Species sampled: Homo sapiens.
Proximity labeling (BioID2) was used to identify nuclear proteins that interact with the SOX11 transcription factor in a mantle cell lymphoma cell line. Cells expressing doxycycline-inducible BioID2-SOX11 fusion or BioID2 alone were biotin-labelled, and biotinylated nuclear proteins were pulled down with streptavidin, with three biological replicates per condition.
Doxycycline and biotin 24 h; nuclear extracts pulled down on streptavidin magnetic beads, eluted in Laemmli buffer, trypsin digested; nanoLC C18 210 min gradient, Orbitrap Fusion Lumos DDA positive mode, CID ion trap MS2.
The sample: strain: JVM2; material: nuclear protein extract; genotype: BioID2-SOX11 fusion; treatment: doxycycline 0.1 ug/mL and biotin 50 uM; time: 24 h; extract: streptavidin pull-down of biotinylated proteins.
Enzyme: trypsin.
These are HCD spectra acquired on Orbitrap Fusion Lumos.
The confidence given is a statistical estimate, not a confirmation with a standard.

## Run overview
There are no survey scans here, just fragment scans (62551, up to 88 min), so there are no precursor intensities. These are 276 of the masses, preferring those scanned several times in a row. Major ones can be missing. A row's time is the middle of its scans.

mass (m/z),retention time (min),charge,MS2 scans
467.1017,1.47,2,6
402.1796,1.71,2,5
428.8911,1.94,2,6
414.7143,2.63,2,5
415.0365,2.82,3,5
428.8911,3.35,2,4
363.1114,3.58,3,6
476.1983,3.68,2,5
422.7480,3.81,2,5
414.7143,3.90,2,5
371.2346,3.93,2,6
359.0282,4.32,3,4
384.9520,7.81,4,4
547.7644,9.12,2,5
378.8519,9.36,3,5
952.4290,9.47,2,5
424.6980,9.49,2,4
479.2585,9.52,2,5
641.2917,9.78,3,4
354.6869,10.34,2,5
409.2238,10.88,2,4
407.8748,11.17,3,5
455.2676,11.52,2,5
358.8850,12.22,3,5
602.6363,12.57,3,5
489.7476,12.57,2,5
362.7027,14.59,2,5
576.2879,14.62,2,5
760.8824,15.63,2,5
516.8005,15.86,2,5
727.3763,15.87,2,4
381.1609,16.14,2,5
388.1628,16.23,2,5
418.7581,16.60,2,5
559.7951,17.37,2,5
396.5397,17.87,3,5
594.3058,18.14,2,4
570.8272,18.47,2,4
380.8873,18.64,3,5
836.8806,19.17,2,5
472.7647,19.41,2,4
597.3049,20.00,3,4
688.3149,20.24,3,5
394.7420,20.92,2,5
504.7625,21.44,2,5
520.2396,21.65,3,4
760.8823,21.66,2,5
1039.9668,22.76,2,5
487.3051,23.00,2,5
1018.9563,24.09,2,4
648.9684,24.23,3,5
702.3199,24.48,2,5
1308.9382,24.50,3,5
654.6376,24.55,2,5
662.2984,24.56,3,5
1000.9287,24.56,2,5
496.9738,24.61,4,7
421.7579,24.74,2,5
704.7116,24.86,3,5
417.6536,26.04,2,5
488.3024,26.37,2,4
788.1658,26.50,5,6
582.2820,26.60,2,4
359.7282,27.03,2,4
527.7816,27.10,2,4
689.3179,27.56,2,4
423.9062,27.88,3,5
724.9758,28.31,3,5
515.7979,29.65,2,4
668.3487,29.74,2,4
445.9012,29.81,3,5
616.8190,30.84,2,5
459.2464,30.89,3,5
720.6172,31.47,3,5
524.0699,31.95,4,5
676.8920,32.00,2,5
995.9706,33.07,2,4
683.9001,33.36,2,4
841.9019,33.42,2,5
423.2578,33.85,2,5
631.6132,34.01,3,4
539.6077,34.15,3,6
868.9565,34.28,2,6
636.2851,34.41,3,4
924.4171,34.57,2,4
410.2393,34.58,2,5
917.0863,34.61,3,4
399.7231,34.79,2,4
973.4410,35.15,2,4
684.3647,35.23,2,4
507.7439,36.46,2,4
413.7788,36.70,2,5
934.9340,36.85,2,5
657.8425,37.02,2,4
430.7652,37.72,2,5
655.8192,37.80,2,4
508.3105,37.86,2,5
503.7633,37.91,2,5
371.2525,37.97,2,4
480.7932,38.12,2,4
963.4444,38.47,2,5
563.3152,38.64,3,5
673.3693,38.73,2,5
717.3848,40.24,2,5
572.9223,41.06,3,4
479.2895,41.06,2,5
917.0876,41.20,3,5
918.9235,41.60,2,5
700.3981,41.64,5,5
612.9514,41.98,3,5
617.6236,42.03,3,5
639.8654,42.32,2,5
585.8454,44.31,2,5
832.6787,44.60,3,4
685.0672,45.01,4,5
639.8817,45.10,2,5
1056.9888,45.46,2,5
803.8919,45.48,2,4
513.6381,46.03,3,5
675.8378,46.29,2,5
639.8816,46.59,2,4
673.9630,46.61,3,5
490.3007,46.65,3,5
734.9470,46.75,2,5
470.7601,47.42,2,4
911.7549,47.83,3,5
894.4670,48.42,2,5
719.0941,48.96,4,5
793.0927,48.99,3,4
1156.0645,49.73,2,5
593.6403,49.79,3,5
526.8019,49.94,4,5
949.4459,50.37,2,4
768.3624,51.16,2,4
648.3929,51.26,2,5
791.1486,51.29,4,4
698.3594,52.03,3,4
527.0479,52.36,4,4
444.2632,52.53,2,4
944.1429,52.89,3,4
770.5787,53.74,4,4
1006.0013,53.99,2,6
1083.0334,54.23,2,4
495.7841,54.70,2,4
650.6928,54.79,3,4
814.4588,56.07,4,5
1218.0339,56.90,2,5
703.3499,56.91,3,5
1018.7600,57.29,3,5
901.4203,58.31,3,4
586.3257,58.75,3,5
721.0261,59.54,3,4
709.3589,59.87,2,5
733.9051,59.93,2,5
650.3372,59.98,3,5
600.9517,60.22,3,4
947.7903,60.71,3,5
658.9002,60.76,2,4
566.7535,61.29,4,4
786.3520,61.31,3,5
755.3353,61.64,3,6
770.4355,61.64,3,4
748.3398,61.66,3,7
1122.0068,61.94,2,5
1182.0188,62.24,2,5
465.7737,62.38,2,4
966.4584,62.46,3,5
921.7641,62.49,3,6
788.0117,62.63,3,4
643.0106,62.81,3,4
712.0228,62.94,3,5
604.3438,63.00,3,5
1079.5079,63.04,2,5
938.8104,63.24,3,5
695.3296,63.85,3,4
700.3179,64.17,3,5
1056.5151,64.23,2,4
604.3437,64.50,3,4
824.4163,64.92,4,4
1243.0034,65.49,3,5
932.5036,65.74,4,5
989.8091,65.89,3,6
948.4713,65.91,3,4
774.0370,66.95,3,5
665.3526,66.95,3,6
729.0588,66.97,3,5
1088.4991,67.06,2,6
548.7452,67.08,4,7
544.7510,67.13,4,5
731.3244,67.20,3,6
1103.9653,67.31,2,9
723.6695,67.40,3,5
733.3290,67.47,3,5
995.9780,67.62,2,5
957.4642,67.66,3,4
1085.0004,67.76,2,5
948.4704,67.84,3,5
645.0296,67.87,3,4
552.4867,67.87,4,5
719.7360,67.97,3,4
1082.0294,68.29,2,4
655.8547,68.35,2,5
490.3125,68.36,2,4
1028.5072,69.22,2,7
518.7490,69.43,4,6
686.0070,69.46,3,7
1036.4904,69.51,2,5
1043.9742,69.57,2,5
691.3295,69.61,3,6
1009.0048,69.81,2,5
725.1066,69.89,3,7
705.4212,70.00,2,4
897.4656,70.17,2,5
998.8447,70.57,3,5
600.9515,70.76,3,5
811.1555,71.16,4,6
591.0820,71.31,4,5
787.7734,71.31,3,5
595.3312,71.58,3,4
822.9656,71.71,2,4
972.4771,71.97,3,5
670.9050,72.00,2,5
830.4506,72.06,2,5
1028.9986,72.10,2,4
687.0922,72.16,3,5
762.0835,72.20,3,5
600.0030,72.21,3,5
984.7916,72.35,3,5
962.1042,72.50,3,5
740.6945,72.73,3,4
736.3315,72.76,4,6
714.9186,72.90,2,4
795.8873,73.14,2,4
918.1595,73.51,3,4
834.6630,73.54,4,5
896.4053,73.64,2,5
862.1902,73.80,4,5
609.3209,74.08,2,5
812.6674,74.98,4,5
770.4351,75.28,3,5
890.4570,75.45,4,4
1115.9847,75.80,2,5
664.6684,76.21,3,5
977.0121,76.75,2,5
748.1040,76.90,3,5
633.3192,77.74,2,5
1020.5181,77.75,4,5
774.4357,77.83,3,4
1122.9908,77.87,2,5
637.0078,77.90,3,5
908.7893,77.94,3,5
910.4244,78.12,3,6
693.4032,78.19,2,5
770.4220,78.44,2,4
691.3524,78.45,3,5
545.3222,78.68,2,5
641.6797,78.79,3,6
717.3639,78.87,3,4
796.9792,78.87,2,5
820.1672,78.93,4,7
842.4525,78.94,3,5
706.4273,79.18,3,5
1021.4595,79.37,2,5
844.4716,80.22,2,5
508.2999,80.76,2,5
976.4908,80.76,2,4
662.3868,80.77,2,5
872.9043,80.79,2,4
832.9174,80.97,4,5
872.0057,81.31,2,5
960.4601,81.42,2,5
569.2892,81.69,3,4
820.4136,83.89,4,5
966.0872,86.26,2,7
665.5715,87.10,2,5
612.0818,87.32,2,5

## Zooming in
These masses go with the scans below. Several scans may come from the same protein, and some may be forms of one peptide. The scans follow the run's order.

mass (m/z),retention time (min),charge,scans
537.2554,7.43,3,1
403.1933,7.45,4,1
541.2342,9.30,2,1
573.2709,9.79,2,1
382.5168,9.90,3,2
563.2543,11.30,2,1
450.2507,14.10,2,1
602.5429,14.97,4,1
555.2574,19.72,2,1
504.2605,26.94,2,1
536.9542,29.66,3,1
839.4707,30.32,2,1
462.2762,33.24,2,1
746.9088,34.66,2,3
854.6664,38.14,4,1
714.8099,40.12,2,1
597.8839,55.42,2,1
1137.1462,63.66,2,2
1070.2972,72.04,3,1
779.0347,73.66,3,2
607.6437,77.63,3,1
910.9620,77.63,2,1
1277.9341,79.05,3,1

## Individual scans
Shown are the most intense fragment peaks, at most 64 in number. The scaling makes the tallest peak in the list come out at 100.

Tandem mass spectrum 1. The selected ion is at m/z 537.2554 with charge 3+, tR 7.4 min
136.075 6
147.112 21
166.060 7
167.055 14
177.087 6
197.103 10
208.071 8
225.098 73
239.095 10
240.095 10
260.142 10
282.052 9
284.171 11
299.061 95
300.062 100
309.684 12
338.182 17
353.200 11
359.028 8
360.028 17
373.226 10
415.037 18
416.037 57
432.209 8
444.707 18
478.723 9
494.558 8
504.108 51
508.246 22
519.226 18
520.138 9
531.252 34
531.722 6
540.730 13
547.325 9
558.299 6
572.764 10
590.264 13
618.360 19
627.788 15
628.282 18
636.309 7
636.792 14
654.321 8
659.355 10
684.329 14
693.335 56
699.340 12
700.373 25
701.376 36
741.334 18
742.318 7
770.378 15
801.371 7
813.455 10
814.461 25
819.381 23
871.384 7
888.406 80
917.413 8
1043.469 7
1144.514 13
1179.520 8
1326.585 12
Plausible peptides:
#1 SHIQTSHC(cam)EVFHK, 0.99
Protein: Zinc finger protein 687 (ZNF687, Q8N1G0)
Annotated peaks: 147.112 = y1+, 197.103 = a2+, 225.098 = b2+, 284.171 = y2+, 338.182 = b3+, 478.723 = y7++, 508.246 = y12+++, 531.252 = prec-H2O+++, 531.722 = b9-H2O++, 540.730 = b9++, 572.764 = y9++, 590.264 = b10++, 627.788 = y10-H2O++, 628.282 = y10-NH3++, 636.309 = b6-H2O+, 636.792 = y10++, 654.321 = b6+, 659.355 = y5+, 684.329 = y11-H2O++, 693.335 = y11++, 801.371 = y6-H2O+, 819.381 = y6+, 1043.469 = y8+, 1144.514 = y9+, 1179.520 = b10+, 1326.585 = b11+

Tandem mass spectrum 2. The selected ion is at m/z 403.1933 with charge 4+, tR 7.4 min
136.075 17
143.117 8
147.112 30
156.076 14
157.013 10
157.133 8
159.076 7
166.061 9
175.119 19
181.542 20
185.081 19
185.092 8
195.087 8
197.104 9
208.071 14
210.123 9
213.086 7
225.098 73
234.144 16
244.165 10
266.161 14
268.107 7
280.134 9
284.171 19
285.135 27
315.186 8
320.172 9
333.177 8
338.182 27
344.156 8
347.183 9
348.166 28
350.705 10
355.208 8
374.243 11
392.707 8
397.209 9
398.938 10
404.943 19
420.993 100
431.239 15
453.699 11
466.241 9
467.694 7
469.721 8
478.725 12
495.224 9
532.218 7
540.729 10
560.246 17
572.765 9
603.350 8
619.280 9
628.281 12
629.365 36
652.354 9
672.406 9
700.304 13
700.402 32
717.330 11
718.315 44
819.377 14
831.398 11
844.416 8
The same neutral mass as scan 1, at another charge and at about the same time. Recurring here: scan 1's b2+, b3+, b9++, y1+, y2+, y6+, y7++ and y9++.
Plausible peptides:
#1 SHIQTSHC(cam)EVFHK, 0.99
Protein: Zinc finger protein 687 (ZNF687, Q8N1G0)
Annotated peaks: 147.112 = y1+, 197.104 = a2+, 225.098 = b2+, 266.161 = y2-H2O+, 284.171 = y2+, 320.172 = b3-H2O+, 338.182 = b3+, 398.938 = prec-NH3++++, 431.239 = y3+, 466.241 = b4+, 467.694 = b8-NH3++, 469.721 = y7-H2O++, 478.725 = y7++, 532.218 = b9-NH3++, 540.729 = b9++, 572.765 = y9++, 628.281 = y10-NH3++, 819.377 = y6+

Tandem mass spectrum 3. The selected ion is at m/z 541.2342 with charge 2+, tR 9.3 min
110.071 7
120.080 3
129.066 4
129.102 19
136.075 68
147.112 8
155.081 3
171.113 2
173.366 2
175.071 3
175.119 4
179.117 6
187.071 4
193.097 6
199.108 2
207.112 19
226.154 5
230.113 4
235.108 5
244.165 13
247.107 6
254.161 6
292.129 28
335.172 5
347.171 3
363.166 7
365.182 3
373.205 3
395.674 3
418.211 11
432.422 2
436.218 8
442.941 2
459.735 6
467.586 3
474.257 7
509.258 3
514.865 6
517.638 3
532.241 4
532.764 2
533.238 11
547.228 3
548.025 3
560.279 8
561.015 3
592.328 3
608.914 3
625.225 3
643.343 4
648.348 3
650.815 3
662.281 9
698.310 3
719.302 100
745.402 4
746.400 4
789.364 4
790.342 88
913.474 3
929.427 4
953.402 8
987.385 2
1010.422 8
Plausible peptides:
#1 AGYAGEDC(pam)PK, 0.75
Protein: Actin-like protein 6A (ACTL6A, O96019) (or a close relative), if the peptide is right
Annotated peaks: 129.066 = b2+, 129.102 = y1-H2O+, 136.075 = immonium Y, 147.112 = y1+, 187.071 = int. GE, 207.112 = int. YA-CO, 226.154 = y2-H2O+, 235.108 = int. YA, 244.165 = y2+, 292.129 = b3+, 335.172 = a4+, 363.166 = b4+, 395.674 = y7++, 418.211 = y3+, 533.238 = y4+, 662.281 = y5+, 719.302 = y6+, 790.342 = y7+, 953.402 = y8+, 1010.422 = y9+

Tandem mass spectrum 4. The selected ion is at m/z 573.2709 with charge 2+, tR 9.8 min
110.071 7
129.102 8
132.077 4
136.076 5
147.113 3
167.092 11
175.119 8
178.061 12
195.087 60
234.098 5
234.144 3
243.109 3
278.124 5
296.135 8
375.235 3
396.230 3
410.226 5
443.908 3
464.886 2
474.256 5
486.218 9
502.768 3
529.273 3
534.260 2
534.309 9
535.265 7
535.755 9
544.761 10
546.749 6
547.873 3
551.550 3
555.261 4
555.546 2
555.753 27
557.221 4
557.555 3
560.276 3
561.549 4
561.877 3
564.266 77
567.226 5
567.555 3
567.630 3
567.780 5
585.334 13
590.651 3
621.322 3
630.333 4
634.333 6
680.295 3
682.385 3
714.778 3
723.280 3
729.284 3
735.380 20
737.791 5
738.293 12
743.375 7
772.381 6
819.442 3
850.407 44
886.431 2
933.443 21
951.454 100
Plausible peptides:
#1 GHTDTVC(cam)SLR, 0.99
Protein: Transcription initiation factor TFIID subunit 5 (TAF5, Q15542)
Annotated peaks: 110.071 = immonium H, 167.092 = a2+, 175.119 = y1+, 195.087 = b2+, 278.124 = b3-H2O+, 296.135 = b3+, 375.235 = y3+, 486.218 = b9++, 535.265 = y4+, 535.755 = y9-H2O++, 544.761 = y9++, 564.266 = prec-H2O++, 634.333 = y5+, 735.380 = y6+, 850.407 = y7+, 933.443 = y8-H2O+, 951.454 = y8+
Likely also present: RVSLEPHQGPGTPESK, 3+, precursor 573.63. Ions: 147.113 = y1+, 234.144 = y2+, 585.334 = b5+, 682.385 = b6+, 772.381 = y8+, 819.442 = b7+

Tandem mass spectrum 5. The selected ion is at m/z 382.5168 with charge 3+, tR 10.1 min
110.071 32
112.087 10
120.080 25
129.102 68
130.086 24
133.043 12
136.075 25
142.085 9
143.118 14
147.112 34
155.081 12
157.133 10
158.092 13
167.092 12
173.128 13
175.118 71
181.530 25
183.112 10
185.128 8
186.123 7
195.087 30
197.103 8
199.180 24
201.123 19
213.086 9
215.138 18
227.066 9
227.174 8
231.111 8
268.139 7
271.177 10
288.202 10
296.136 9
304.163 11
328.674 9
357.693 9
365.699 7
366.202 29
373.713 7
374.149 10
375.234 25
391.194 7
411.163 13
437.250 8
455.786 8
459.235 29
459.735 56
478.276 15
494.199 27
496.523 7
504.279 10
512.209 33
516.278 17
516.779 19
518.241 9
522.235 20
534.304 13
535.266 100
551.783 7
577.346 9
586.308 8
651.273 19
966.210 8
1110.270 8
Same neutral mass as scan 4, at another charge and at about the same time. Shared peaks include scan 4's b2+, b3+, y1+, y3+ and y4+.
Plausible peptides:
#1 GHTDTVC(cam)SLR, 0.99
Protein: Transcription initiation factor TFIID subunit 5 (TAF5, Q15542)
Annotated peaks: 110.071 = immonium H, 112.087 = immonium R-NH3, 133.043 = immonium C(cam), 158.092 = y1-NH3+, 167.092 = a2+, 175.118 = y1+, 195.087 = b2+, 268.139 = y4++, 271.177 = y2-NH3+, 288.202 = y2+, 296.136 = b3+, 375.234 = y3+, 411.163 = b4+, 494.199 = b5-H2O+, 512.209 = b5+, 518.241 = y4-NH3+, 535.266 = y4+

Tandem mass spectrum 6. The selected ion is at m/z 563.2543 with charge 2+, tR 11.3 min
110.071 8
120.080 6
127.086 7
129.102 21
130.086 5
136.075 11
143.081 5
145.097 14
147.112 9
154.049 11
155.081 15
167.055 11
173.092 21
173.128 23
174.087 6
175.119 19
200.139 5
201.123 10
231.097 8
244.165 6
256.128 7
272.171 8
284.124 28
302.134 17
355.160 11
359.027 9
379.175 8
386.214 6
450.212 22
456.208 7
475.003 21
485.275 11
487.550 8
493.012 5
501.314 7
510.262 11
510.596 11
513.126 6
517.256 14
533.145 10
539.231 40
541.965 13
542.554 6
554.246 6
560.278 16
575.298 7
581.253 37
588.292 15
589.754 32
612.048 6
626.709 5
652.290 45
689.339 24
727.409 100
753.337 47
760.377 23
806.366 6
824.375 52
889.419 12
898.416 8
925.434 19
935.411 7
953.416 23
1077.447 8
Plausible peptides:
#1 ATEATAMAM(ox)GR, 0.99
Protein: Transcriptional repressor p66-alpha (GATAD2A, Q86YP4)
Annotated peaks: 145.097 = a2+, 155.081 = b2-H2O+, 173.092 = b2+, 175.119 = y1+, 284.124 = b3-H2O+, 302.134 = b3+, 355.160 = b4-H2O+, 379.175 = y3+, 386.214 = y4-CH4SO+, 450.212 = y4+, 456.208 = b5-H2O+, 517.256 = y5-CH4SO+, 554.246 = prec-H2O++, 581.253 = y5+, 588.292 = y6-CH4SO+, 652.290 = y6+, 689.339 = y7-CH4SO+, 753.337 = y7+, 760.377 = y8-CH4SO+, 806.366 = y8-H2O+, 824.375 = y8+, 889.419 = y9-CH4SO+, 935.411 = y9-H2O+, 953.416 = y9+

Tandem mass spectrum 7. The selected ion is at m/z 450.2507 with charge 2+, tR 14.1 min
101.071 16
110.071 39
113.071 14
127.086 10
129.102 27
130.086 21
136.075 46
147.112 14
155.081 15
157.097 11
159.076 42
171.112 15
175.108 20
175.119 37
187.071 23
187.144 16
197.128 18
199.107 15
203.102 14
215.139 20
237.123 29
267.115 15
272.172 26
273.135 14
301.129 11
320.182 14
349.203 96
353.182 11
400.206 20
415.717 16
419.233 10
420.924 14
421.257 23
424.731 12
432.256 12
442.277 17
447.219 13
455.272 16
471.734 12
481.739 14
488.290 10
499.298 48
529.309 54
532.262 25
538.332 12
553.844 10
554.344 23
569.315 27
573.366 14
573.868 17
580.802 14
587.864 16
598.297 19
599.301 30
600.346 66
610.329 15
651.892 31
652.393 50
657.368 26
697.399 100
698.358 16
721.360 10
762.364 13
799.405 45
Plausible peptides:
#1 TTPTGGLPR, 0.99
Protein: Zinc finger protein Pegasus (IKZF5, Q9H5V7)
Annotated peaks: 175.108 = a2+, 175.119 = y1+, 203.102 = b2+, 272.172 = y2+, 349.203 = y7++, 442.277 = y4+, 499.298 = y5+, 600.346 = y6+, 697.399 = y7+

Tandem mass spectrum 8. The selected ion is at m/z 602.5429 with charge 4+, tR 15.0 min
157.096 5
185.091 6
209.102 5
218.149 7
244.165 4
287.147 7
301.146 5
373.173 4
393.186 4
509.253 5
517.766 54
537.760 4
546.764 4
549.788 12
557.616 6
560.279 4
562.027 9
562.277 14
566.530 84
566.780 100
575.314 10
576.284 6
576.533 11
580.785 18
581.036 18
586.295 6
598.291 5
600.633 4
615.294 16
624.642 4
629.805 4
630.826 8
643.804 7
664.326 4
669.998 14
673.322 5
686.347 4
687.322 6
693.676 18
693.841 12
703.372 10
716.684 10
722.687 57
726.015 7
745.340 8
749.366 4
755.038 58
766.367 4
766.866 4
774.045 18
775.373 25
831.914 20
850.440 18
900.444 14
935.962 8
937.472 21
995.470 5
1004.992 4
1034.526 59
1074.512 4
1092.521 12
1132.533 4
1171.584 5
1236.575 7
Plausible peptides:
#1 SGPSAHAHLYSQHPSFQTQQAK, 0.99
Protein: Zinc finger protein 687 (ZNF687, Q8N1G0)
Annotated peaks: 157.096 = int. PS-CO, 185.091 = int. PS, 209.102 = int. AH, 218.149 = y2+, 373.173 = b8++, 393.186 = int. PSAH, 509.253 = y9-NH3++, 517.766 = y9++, 566.530 = y20++++, 566.780 = y20++++ isotope, 575.314 = y5+, 580.785 = y21++++, 581.036 = y21++++ isotope, 586.295 = y10++, 598.291 = prec-NH3++++, 600.633 = y15+++, 669.998 = y17+++, 686.347 = y6-NH3+, 687.322 = b13++, 693.676 = y18+++, 693.841 = y12++, 703.372 = y6+, 722.687 = y19+++, 745.340 = b8+, 755.038 = y20+++, 766.367 = y13-H2O++, 766.866 = y13-NH3++, 774.045 = y21+++, 775.373 = y13++, 831.914 = y14++, 850.440 = y7+, 900.444 = y15++, 935.962 = y16++, 937.472 = y8+, 1034.526 = y9+, 1074.512 = y19-H2O++, 1171.584 = y10+, 1236.575 = b12+

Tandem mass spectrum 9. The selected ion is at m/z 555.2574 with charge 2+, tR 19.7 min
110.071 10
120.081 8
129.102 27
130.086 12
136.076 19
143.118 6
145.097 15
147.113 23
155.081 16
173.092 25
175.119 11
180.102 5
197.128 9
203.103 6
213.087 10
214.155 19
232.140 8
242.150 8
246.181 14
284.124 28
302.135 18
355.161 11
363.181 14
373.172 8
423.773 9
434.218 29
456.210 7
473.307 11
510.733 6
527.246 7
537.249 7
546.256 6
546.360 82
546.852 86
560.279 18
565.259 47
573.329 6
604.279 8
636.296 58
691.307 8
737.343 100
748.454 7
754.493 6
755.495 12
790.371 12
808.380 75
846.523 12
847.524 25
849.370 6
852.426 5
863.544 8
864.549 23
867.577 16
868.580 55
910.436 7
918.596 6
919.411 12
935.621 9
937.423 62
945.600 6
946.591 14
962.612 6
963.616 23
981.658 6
Relative to scan 6, this peptide measures about 15.99 Da lighter. Recurring here: that scan's b2+, b3+ and y1+. Shifted by that mass: that scan's y3+ to 363.181, y4+ to 434.218, y5+ to 565.259, y6+ to 636.296, y7+ to 737.343.
Plausible peptides:
#1 ATEATAMAMGR, 0.99
Protein: Transcriptional repressor p66-alpha (GATAD2A, Q86YP4)
Annotated peaks: 145.097 = a2+, 155.081 = b2-H2O+, 173.092 = b2+, 175.119 = y1+, 232.140 = y2+, 284.124 = b3-H2O+, 302.135 = b3+, 355.161 = b4-H2O+, 363.181 = y3+, 373.172 = b4+, 434.218 = y4+, 456.210 = b5-H2O+, 510.733 = y10-H2O++, 527.246 = b6-H2O+, 546.256 = prec-H2O++, 565.259 = y5+, 636.296 = y6+, 737.343 = y7+, 790.371 = y8-H2O+, 808.380 = y8+, 919.411 = y9-H2O+, 937.423 = y9+
Likely also present: QIIGRPVVVK, 2+, precursor 554.86. Ions: 147.113 = y1+, 242.150 = b2+, 246.181 = y2+, 754.493 = y7+, 863.544 = b8+, 867.577 = y8+, 962.612 = b9+

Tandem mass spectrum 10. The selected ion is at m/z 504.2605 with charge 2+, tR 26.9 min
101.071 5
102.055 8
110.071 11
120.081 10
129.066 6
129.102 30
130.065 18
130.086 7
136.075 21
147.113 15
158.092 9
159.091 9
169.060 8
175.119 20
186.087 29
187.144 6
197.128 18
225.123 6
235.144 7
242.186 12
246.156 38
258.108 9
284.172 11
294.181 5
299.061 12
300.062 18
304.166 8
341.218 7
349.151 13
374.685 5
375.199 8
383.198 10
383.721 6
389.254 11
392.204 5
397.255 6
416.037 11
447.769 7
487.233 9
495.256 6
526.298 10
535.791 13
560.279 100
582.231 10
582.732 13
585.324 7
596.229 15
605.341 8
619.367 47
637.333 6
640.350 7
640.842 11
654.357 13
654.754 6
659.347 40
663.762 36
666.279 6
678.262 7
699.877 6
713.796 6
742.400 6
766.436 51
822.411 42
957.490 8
Plausible peptides:
#1 (pyro)-QLEQELHK, 0.90
Protein: Microspherule protein 1 (MCRS1, Q96EZ8)
Annotated peaks: 101.071 = immonium Q, 102.055 = immonium E, 110.071 = immonium H, 129.102 = y1-H2O+, 130.086 = y1-NH3+, 147.113 = y1+, 197.128 = a2+, 225.123 = b2+, 284.172 = y2+, 383.198 = y6-H2O++, 392.204 = y6++, 397.255 = y3+, 495.256 = prec-H2O++, 526.298 = y4+, 637.333 = y5-NH3+, 654.357 = y5+

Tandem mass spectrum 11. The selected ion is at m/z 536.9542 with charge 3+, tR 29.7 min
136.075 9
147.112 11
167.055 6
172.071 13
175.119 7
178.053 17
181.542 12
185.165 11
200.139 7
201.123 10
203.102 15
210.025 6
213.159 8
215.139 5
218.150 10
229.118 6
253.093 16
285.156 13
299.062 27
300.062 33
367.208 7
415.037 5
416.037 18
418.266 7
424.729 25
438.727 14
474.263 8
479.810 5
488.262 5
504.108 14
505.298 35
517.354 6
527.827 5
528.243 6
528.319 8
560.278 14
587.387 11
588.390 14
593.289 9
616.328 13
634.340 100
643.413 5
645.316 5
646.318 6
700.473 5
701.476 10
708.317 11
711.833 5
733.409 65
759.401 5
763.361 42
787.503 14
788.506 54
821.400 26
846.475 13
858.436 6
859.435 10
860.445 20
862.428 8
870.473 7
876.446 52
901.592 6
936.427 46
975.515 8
Plausible peptides:
#1 KKFDDELVESSLAK, 0.99
Protein: Microspherule protein 1 (MCRS1, Q96EZ8)
Annotated peaks: 147.112 = y1+, 200.139 = y2-H2O+, 201.123 = y2-NH3+, 218.150 = y2+, 367.208 = y7++, 418.266 = y4+, 438.727 = b7++, 488.262 = b8++, 505.298 = y5+, 616.328 = y6-H2O+, 634.340 = y6+, 733.409 = y7+, 763.361 = b6+, 858.436 = b7-H2O+, 876.446 = b7+, 975.515 = b8+

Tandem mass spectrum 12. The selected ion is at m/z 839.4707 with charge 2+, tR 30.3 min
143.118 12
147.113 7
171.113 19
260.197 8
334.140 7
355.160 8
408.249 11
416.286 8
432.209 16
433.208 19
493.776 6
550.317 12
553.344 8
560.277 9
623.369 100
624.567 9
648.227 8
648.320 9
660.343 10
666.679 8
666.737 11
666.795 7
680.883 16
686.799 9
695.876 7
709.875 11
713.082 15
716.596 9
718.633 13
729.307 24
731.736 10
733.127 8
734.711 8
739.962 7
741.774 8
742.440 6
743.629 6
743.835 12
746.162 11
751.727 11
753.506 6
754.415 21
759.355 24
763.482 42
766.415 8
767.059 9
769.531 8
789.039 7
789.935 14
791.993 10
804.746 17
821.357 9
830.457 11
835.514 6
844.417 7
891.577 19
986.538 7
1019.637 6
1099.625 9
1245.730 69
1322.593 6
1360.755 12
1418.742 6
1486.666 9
Plausible peptides:
#1 VAFDPEQKPLHGVLK, 0.99
Protein: Ribosomal RNA processing protein 1 homolog B (RRP1B, Q14684)
Annotated peaks: 143.118 = a2+, 147.113 = y1+, 171.113 = b2+, 260.197 = y2+, 334.140 = int. AFD, 355.160 = int. PEQ, 416.286 = y4+, 433.208 = b4+, 553.344 = y5+, 623.369 = y11++, 660.343 = b12++, 680.883 = y12++, 709.875 = b13++, 754.415 = y13++, 763.482 = y7+, 766.415 = b14++, 789.935 = y14++, 830.457 = prec-H2O++, 891.577 = y8+, 1019.637 = y9+, 1245.730 = y11+, 1360.755 = y12+, 1418.742 = b13+

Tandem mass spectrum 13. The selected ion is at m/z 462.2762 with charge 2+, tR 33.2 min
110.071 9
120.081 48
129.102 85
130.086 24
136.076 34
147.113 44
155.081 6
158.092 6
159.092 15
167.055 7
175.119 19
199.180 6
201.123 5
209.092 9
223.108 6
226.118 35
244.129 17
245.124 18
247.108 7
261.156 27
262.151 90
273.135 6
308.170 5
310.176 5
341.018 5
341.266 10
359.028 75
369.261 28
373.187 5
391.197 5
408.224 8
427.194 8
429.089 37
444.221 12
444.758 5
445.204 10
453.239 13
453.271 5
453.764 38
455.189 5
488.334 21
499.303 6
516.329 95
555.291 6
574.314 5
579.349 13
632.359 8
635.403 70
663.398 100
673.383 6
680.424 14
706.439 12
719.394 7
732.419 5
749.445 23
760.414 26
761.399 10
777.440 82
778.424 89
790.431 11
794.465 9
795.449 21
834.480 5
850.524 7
Plausible peptides:
#1 RLVFFNK, 0.99
Protein: Zinc finger protein 687 (ZNF687, Q8N1G0)
Annotated peaks: 120.081 = immonium F, 129.102 = y1-H2O+, 130.086 = y1-NH3+, 147.113 = y1+, 244.129 = y2-NH3+, 261.156 = y2+, 341.266 = a3+, 369.261 = b3+, 391.197 = y3-NH3+, 408.224 = y3+, 453.271 = prec-H2O++, 453.764 = prec-NH3++, 488.334 = a4+, 499.303 = b4-NH3+, 516.329 = b4+, 555.291 = y4+, 635.403 = a5+, 663.398 = b5+, 749.445 = a6+, 760.414 = b6-NH3+, 777.440 = b6+

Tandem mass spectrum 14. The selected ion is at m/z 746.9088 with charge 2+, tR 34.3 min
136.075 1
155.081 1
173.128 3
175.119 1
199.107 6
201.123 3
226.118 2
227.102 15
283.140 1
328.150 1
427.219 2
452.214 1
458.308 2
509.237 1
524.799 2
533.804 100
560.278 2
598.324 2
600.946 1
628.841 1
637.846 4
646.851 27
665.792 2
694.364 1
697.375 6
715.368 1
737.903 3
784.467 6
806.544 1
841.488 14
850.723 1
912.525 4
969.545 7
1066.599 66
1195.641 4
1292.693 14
Plausible peptides:
#1 VTPEPGAGPTQGLLR, 0.99
Protein: Transcriptional repressor p66-alpha (GATAD2A, Q86YP4)
Annotated peaks: 155.081 = int. PG, 173.128 = a2+, 175.119 = y1+, 199.107 = int. TP, 201.123 = b2+, 226.118 = int. PGA, 227.102 = int. PE, 283.140 = int. PGAG, 328.150 = int. TPE, 427.219 = b4+, 452.214 = int. PEPGA, 458.308 = y4+, 509.237 = int. PEPGAG, 524.799 = y11-H2O++, 533.804 = y11++, 598.324 = y12++, 637.846 = y13-H2O++, 646.851 = y13++, 697.375 = y14++, 737.903 = prec-H2O++, 784.467 = y7+, 841.488 = y8+, 912.525 = y9+, 969.545 = y10+, 1066.599 = y11+, 1195.641 = y12+, 1292.693 = y13+

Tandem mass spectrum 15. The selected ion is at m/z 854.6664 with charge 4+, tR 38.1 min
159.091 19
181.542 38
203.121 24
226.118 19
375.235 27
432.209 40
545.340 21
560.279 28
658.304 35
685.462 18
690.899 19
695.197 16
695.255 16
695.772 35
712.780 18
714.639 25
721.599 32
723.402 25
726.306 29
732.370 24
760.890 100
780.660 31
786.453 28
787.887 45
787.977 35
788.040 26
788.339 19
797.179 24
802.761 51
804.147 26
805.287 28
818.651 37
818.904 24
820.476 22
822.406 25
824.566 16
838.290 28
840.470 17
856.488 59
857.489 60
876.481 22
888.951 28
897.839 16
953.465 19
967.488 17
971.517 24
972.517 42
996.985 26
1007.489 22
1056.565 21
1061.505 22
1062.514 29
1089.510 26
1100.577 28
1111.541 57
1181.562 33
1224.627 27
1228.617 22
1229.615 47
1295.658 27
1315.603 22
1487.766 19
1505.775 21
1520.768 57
Plausible peptides:
#1 VMSNLVEHN(deam)GVLESEAGQPQALGSSGTC(cam)SSLKK, 0.75
#2 VMSN(deam)LVEHNGVLESEAGQPQALGSSGTC(cam)SSLKK, 0.15
These differ only in where the modification sits.
Protein: Ribosomal RNA processing protein 1 homolog B (RRP1B, Q14684)
Annotated peaks, taking the likeliest candidate: 203.121 = a2+, 760.890 = y15++, 888.951 = y18++, 953.465 = y19++, 967.488 = y9+, 996.985 = b19++, 1061.505 = y21++, 1062.514 = y31+++, 1111.541 = y11+, 1181.562 = b11+, 1224.627 = y12+, 1295.658 = y13+, 1520.768 = y15+

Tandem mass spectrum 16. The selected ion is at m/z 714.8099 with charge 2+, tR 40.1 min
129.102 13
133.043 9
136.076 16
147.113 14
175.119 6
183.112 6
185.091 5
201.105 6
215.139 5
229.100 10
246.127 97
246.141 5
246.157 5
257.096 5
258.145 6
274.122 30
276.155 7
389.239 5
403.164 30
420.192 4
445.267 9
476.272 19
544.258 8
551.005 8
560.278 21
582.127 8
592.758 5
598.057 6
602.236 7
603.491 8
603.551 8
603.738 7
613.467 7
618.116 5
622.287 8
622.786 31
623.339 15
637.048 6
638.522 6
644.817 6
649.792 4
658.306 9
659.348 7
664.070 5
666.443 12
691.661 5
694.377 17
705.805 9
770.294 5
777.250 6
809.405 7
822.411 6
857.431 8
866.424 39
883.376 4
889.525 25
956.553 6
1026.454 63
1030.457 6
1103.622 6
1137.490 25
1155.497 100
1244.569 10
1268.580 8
Plausible peptides:
#1 C(cam)LEC(cam)GDAFSLEK, 0.99
Protein: Zinc finger protein 687 (ZNF687, Q8N1G0)
Annotated peaks: 129.102 = y1-H2O+, 133.043 = a1+, 147.113 = y1+, 246.127 = a2+, 258.145 = y2-H2O+, 274.122 = b2+, 276.155 = y2+, 389.239 = y3+, 403.164 = b3+, 476.272 = y4+, 623.339 = y5+, 694.377 = y6+, 705.805 = prec-H2O++, 809.405 = y7+, 866.424 = y8+, 1026.454 = y9+, 1137.490 = y10-H2O+, 1155.497 = y10+, 1268.580 = y11+

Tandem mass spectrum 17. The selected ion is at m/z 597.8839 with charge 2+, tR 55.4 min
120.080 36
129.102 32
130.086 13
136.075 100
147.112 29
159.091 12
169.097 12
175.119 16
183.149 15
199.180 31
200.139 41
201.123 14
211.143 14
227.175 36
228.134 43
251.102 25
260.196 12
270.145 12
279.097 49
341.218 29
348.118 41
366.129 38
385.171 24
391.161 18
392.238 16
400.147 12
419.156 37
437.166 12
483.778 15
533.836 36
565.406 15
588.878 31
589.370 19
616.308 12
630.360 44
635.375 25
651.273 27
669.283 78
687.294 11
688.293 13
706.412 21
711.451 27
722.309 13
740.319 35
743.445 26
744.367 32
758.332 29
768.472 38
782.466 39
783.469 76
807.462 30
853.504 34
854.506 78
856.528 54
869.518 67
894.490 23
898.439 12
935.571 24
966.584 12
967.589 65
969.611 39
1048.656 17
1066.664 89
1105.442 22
Plausible peptides:
#1 KPILLPSWIK, 0.99
Protein: DNA topoisomerase 2-binding protein 1 (TOPBP1, Q92547)
Annotated peaks: 129.102 = y1-H2O+, 130.086 = y1-NH3+, 147.112 = y1+, 159.091 = immonium W, 260.196 = y2+, 533.836 = y9++, 565.406 = b5+, 588.878 = prec-H2O++, 589.370 = prec-NH3++, 630.360 = y5+, 743.445 = y6+, 856.528 = y7+, 935.571 = b8+, 969.611 = y8+, 1048.656 = b9+, 1066.664 = y9+
Likely also present: NLIAPIFLHR, 2+, precursor 597.36. Ions: 175.119 = y1+, 228.134 = b2+, 341.218 = b3+, 782.466 = y6+, 853.504 = y7+, 966.584 = y8+

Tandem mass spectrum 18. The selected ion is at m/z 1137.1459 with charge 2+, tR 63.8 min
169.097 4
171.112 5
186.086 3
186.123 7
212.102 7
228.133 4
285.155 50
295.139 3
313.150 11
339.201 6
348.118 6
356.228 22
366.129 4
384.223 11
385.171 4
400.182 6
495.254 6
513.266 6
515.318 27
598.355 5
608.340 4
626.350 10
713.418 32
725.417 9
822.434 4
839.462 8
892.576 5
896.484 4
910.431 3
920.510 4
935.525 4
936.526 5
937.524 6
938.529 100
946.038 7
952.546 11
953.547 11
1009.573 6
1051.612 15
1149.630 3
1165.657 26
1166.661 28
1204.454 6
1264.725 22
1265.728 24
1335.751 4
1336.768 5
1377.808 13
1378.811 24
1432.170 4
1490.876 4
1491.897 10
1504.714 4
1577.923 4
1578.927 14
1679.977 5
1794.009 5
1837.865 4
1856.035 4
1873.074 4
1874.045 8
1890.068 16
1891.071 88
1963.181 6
Plausible peptides:
#1 VANVPNTSLLVNIPQPTPASLK, 0.99
Protein: Transcriptional repressor p66-alpha (GATAD2A, Q86YP4)
Annotated peaks: 169.097 = int. PA, 171.112 = b2+, 186.086 = int. AN, 212.102 = int. PN, 228.133 = int. NI, 285.155 = b3+, 295.139 = int. PNT-H2O, 313.150 = int. PNT, 339.201 = int. IPQ, 356.228 = a4+, 384.223 = b4+, 400.182 = int. PNTS, 513.266 = int. PNTSL, 515.318 = y5+, 598.355 = y6-H2O+, 626.350 = int. PNTSLL, 713.418 = y7+, 896.484 = b9+, 920.510 = y9-H2O+, 936.526 = y18-H2O++, 938.529 = y9+, 1009.573 = b10+, 1051.612 = y10+, 1165.657 = y11+, 1166.661 = y11+ isotope, 1264.725 = y12+, 1265.728 = y12+ isotope, 1335.751 = b13+, 1377.808 = y13+, 1577.923 = y15+, 1856.035 = b18+, 1890.068 = y18+

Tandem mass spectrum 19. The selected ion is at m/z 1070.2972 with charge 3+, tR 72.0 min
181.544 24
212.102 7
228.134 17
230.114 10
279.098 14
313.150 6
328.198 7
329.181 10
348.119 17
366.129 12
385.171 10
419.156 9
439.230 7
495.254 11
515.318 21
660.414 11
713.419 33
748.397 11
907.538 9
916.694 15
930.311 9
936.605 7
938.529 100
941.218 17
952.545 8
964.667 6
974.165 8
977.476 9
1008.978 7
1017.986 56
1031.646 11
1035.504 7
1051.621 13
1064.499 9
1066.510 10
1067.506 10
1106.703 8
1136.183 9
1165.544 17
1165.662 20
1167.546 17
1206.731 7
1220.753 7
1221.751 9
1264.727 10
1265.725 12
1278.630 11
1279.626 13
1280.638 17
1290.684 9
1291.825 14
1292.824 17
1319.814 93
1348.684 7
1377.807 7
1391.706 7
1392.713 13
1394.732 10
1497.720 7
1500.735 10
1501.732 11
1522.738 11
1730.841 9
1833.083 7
Plausible peptides:
#1 IIQQGLIR(me)VANVPNTSLLVNIPQPTPASLK, 0.35
Protein: Transcriptional repressor p66-alpha (GATAD2A, Q86YP4), if the peptide is right
Annotated peaks: 313.150 = int. PNT, 515.318 = y5+, 660.414 = b12++, 713.419 = y7+, 907.538 = b17-H2O++, 936.605 = b8+, 938.529 = y9+, 1051.621 = y10+, 1106.703 = b10+, 1136.183 = b21++, 1165.662 = y11+, 1220.753 = b11+, 1221.751 = b11+ isotope, 1264.727 = y12+, 1265.725 = y12+ isotope, 1291.825 = a12+, 1292.824 = a12+ isotope, 1319.814 = b12+, 1377.807 = y13+

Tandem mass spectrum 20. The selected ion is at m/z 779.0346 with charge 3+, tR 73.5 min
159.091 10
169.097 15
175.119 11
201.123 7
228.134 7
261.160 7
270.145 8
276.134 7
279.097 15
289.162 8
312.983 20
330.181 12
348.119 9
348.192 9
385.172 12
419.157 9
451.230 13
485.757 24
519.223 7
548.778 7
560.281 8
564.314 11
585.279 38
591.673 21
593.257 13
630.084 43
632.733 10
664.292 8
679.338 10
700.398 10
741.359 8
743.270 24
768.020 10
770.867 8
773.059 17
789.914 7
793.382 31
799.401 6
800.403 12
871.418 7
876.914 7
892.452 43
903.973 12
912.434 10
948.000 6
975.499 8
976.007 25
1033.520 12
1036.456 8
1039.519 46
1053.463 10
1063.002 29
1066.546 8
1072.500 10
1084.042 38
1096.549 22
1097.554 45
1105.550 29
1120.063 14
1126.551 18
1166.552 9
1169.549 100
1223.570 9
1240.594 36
Plausible peptides:
#1 DSGSFVAFQNIPGSELM(ox)SSFAK, 0.90
Protein: Lamina-associated polypeptide 2, isoform alpha (TMPO, P42166)
Annotated peaks: 201.123 = y2-NH3+, 270.145 = y5++, 348.192 = y3-NH3+, 585.279 = y11++, 593.257 = b6+, 664.292 = b7+, 799.401 = y7+, 1053.463 = b10+, 1072.500 = y10+, 1105.550 = y11-CH4SO+, 1166.552 = b11+, 1169.549 = y11+

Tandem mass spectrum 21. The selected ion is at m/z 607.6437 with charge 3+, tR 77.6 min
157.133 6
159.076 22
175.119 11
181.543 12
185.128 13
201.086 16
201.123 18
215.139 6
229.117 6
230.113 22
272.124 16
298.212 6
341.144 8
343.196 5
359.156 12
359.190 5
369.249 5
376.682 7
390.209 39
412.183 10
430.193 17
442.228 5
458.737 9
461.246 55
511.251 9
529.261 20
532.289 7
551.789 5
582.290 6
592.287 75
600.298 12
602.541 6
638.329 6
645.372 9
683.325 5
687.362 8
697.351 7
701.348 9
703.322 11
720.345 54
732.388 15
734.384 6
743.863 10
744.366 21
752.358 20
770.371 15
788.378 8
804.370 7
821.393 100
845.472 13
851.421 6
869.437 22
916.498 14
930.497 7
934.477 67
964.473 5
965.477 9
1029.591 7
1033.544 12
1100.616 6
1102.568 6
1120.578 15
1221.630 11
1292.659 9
Plausible peptides:
#1 SAAEAVATSVLTQMASQR, 0.99
Protein: Cyclic AMP-dependent transcription factor ATF-7 (ATF7, P17544)
Annotated peaks: 159.076 = b2+, 175.119 = y1+, 201.086 = int. AE, 215.139 = int. LT, 230.113 = b3+, 272.124 = int. AAE, 341.144 = b4-H2O+, 343.196 = int. LTQ, 359.156 = b4+, 359.190 = int. VATS, 390.209 = y3+, 412.183 = b5-H2O+, 430.193 = b5+, 458.737 = y8-H2O++, 461.246 = y4+, 511.251 = b6-H2O+, 529.261 = b6+, 551.789 = y10-H2O++, 582.290 = b7-H2O+, 592.287 = y5+, 600.298 = b7+, 687.362 = y13-H2O++, 701.348 = b8+, 703.322 = y6-NH3+, 720.345 = y6+, 770.371 = b9-H2O+, 788.378 = b9+, 804.370 = y7-NH3+, 821.393 = y7+, 869.437 = b10-H2O+, 934.477 = y8+, 1033.544 = y9+, 1102.568 = y10-H2O+, 1120.578 = y10+, 1221.630 = y11+, 1292.659 = y12+

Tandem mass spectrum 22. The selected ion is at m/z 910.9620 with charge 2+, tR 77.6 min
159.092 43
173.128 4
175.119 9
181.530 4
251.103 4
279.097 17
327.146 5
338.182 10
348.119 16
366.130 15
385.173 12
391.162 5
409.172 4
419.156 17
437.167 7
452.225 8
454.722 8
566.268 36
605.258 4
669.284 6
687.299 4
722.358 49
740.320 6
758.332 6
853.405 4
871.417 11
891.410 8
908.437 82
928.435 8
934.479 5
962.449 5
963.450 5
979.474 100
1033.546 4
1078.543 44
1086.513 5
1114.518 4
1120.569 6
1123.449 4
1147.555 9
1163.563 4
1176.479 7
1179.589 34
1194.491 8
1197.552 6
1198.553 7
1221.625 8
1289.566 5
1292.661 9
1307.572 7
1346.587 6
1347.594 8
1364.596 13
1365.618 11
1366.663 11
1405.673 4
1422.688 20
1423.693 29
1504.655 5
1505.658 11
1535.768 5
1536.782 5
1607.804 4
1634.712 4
Same neutral mass as scan 21, in a different charge state and at about the same time. The peaks in common include that scan's y1+, y8+, y9+, y10+, y11+ and y12+.
Plausible peptides:
#1 SAAEAVATSVLTQMASQR, 0.90
Protein: Cyclic AMP-dependent transcription factor ATF-7 (ATF7, P17544)
Annotated peaks: 175.119 = y1+, 934.479 = y8+, 1033.546 = y9+, 1120.569 = y10+, 1221.625 = y11+, 1292.661 = y12+

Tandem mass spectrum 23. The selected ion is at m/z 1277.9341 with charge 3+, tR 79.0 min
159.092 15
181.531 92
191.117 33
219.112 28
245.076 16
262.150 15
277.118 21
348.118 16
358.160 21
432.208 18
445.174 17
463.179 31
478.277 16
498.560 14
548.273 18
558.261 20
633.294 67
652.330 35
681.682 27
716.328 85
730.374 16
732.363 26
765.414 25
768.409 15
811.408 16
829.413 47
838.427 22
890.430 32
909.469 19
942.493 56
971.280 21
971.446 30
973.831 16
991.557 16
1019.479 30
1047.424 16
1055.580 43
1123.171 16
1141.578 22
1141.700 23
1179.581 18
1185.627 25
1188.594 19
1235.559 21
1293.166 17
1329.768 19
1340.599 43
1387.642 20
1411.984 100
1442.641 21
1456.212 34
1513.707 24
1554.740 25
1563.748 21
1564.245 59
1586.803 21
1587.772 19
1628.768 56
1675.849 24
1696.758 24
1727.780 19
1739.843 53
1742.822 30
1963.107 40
Plausible peptides:
#1 AFEDLETDDFTTATGHIN(deam)LPENSQELLLGTYM(ox)TK, 0.75
Protein: Transcription initiation factor TFIID subunit 5 (TAF5, Q15542), if the peptide is right
Annotated peaks: 191.117 = a2+, 219.112 = b2+, 358.160 = int. EDL, 445.174 = b4-H2O+, 463.179 = b4+, 558.261 = y4+, 652.330 = y6-CH4SO+, 716.328 = y6+, 765.414 = y7-CH4SO+, 811.408 = y7-H2O+, 829.413 = y7+, 942.493 = y8+, 1055.580 = y9+, 1179.581 = y21-H2O++, 1188.594 = y21++, 1456.212 = y26++, 1513.707 = y27++, 1564.245 = y28++, 1628.768 = y29++, 1675.849 = y15-CH4SO+, 1739.843 = y15+, 1742.822 = y31++

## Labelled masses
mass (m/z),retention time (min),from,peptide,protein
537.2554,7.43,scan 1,SHIQTSHC(cam)EVFHK,ZNF687
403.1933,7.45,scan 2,SHIQTSHC(cam)EVFHK,ZNF687
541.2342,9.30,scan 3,AGYAGEDC(pam)PK (uncertain),"ACTL6A (or a close relative), if the peptide is right"
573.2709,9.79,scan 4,GHTDTVC(cam)SLR,TAF5
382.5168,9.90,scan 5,GHTDTVC(cam)SLR,TAF5
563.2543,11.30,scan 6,ATEATAMAM(ox)GR,GATAD2A
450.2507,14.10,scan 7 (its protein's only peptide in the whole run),TTPTGGLPR,IKZF5 (rests on one peptide)
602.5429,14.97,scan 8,SGPSAHAHLYSQHPSFQTQQAK,ZNF687
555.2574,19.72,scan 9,ATEATAMAMGR,GATAD2A
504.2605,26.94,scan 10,(pyro)-QLEQELHK,MCRS1
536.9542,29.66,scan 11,KKFDDELVESSLAK,MCRS1
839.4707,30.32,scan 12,VAFDPEQKPLHGVLK,RRP1B
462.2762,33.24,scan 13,RLVFFNK,ZNF687
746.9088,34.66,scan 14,VTPEPGAGPTQGLLR,GATAD2A
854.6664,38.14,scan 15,VMSNLVEHN(deam)GVLESEAGQPQALGSSGTC(cam)SSLKK (site uncertain),RRP1B
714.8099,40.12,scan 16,C(cam)LEC(cam)GDAFSLEK,ZNF687
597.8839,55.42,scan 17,KPILLPSWIK,TOPBP1
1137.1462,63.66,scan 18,VANVPNTSLLVNIPQPTPASLK,GATAD2A
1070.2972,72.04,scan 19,IIQQGLIR(me)VANVPNTSLLVNIPQPTPASLK (only a guess),"GATAD2A, if the peptide is right"
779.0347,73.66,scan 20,DSGSFVAFQNIPGSELM(ox)SSFAK,TMPO
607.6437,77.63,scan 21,SAAEAVATSVLTQMASQR,ATF7
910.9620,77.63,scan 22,SAAEAVATSVLTQMASQR,ATF7
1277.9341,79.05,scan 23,AFEDLETDDFTTATGHIN(deam)LPENSQELLLGTYM(ox)TK (uncertain),"TAF5, if the peptide is right"

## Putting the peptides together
- Scans 1, 2, 8, 13 and 16: 4 peptides of Zinc finger protein 687 (ZNF687, Q8N1G0). These scans cover residues 535-546, 569-575, 781-793 and 803-824 of its 1237 residues.
- Scans 6, 9, 14 and 18: 3 peptides of Transcriptional repressor p66-alpha (GATAD2A, Q86YP4). These scans cover residues 48-73 and 294-315 of its 633 residues. Scan 19 may belong here too.
- Scans 10 and 11: 2 peptides of Microspherule protein 1 (MCRS1, Q96EZ8). These scans cover residues 55-68 and 318-325 of its 462 residues.
- Scans 12 and 15: 2 peptides of Ribosomal RNA processing protein 1 homolog B (RRP1B, Q14684). These scans cover residues 601-633 and 713-727 of its 758 residues.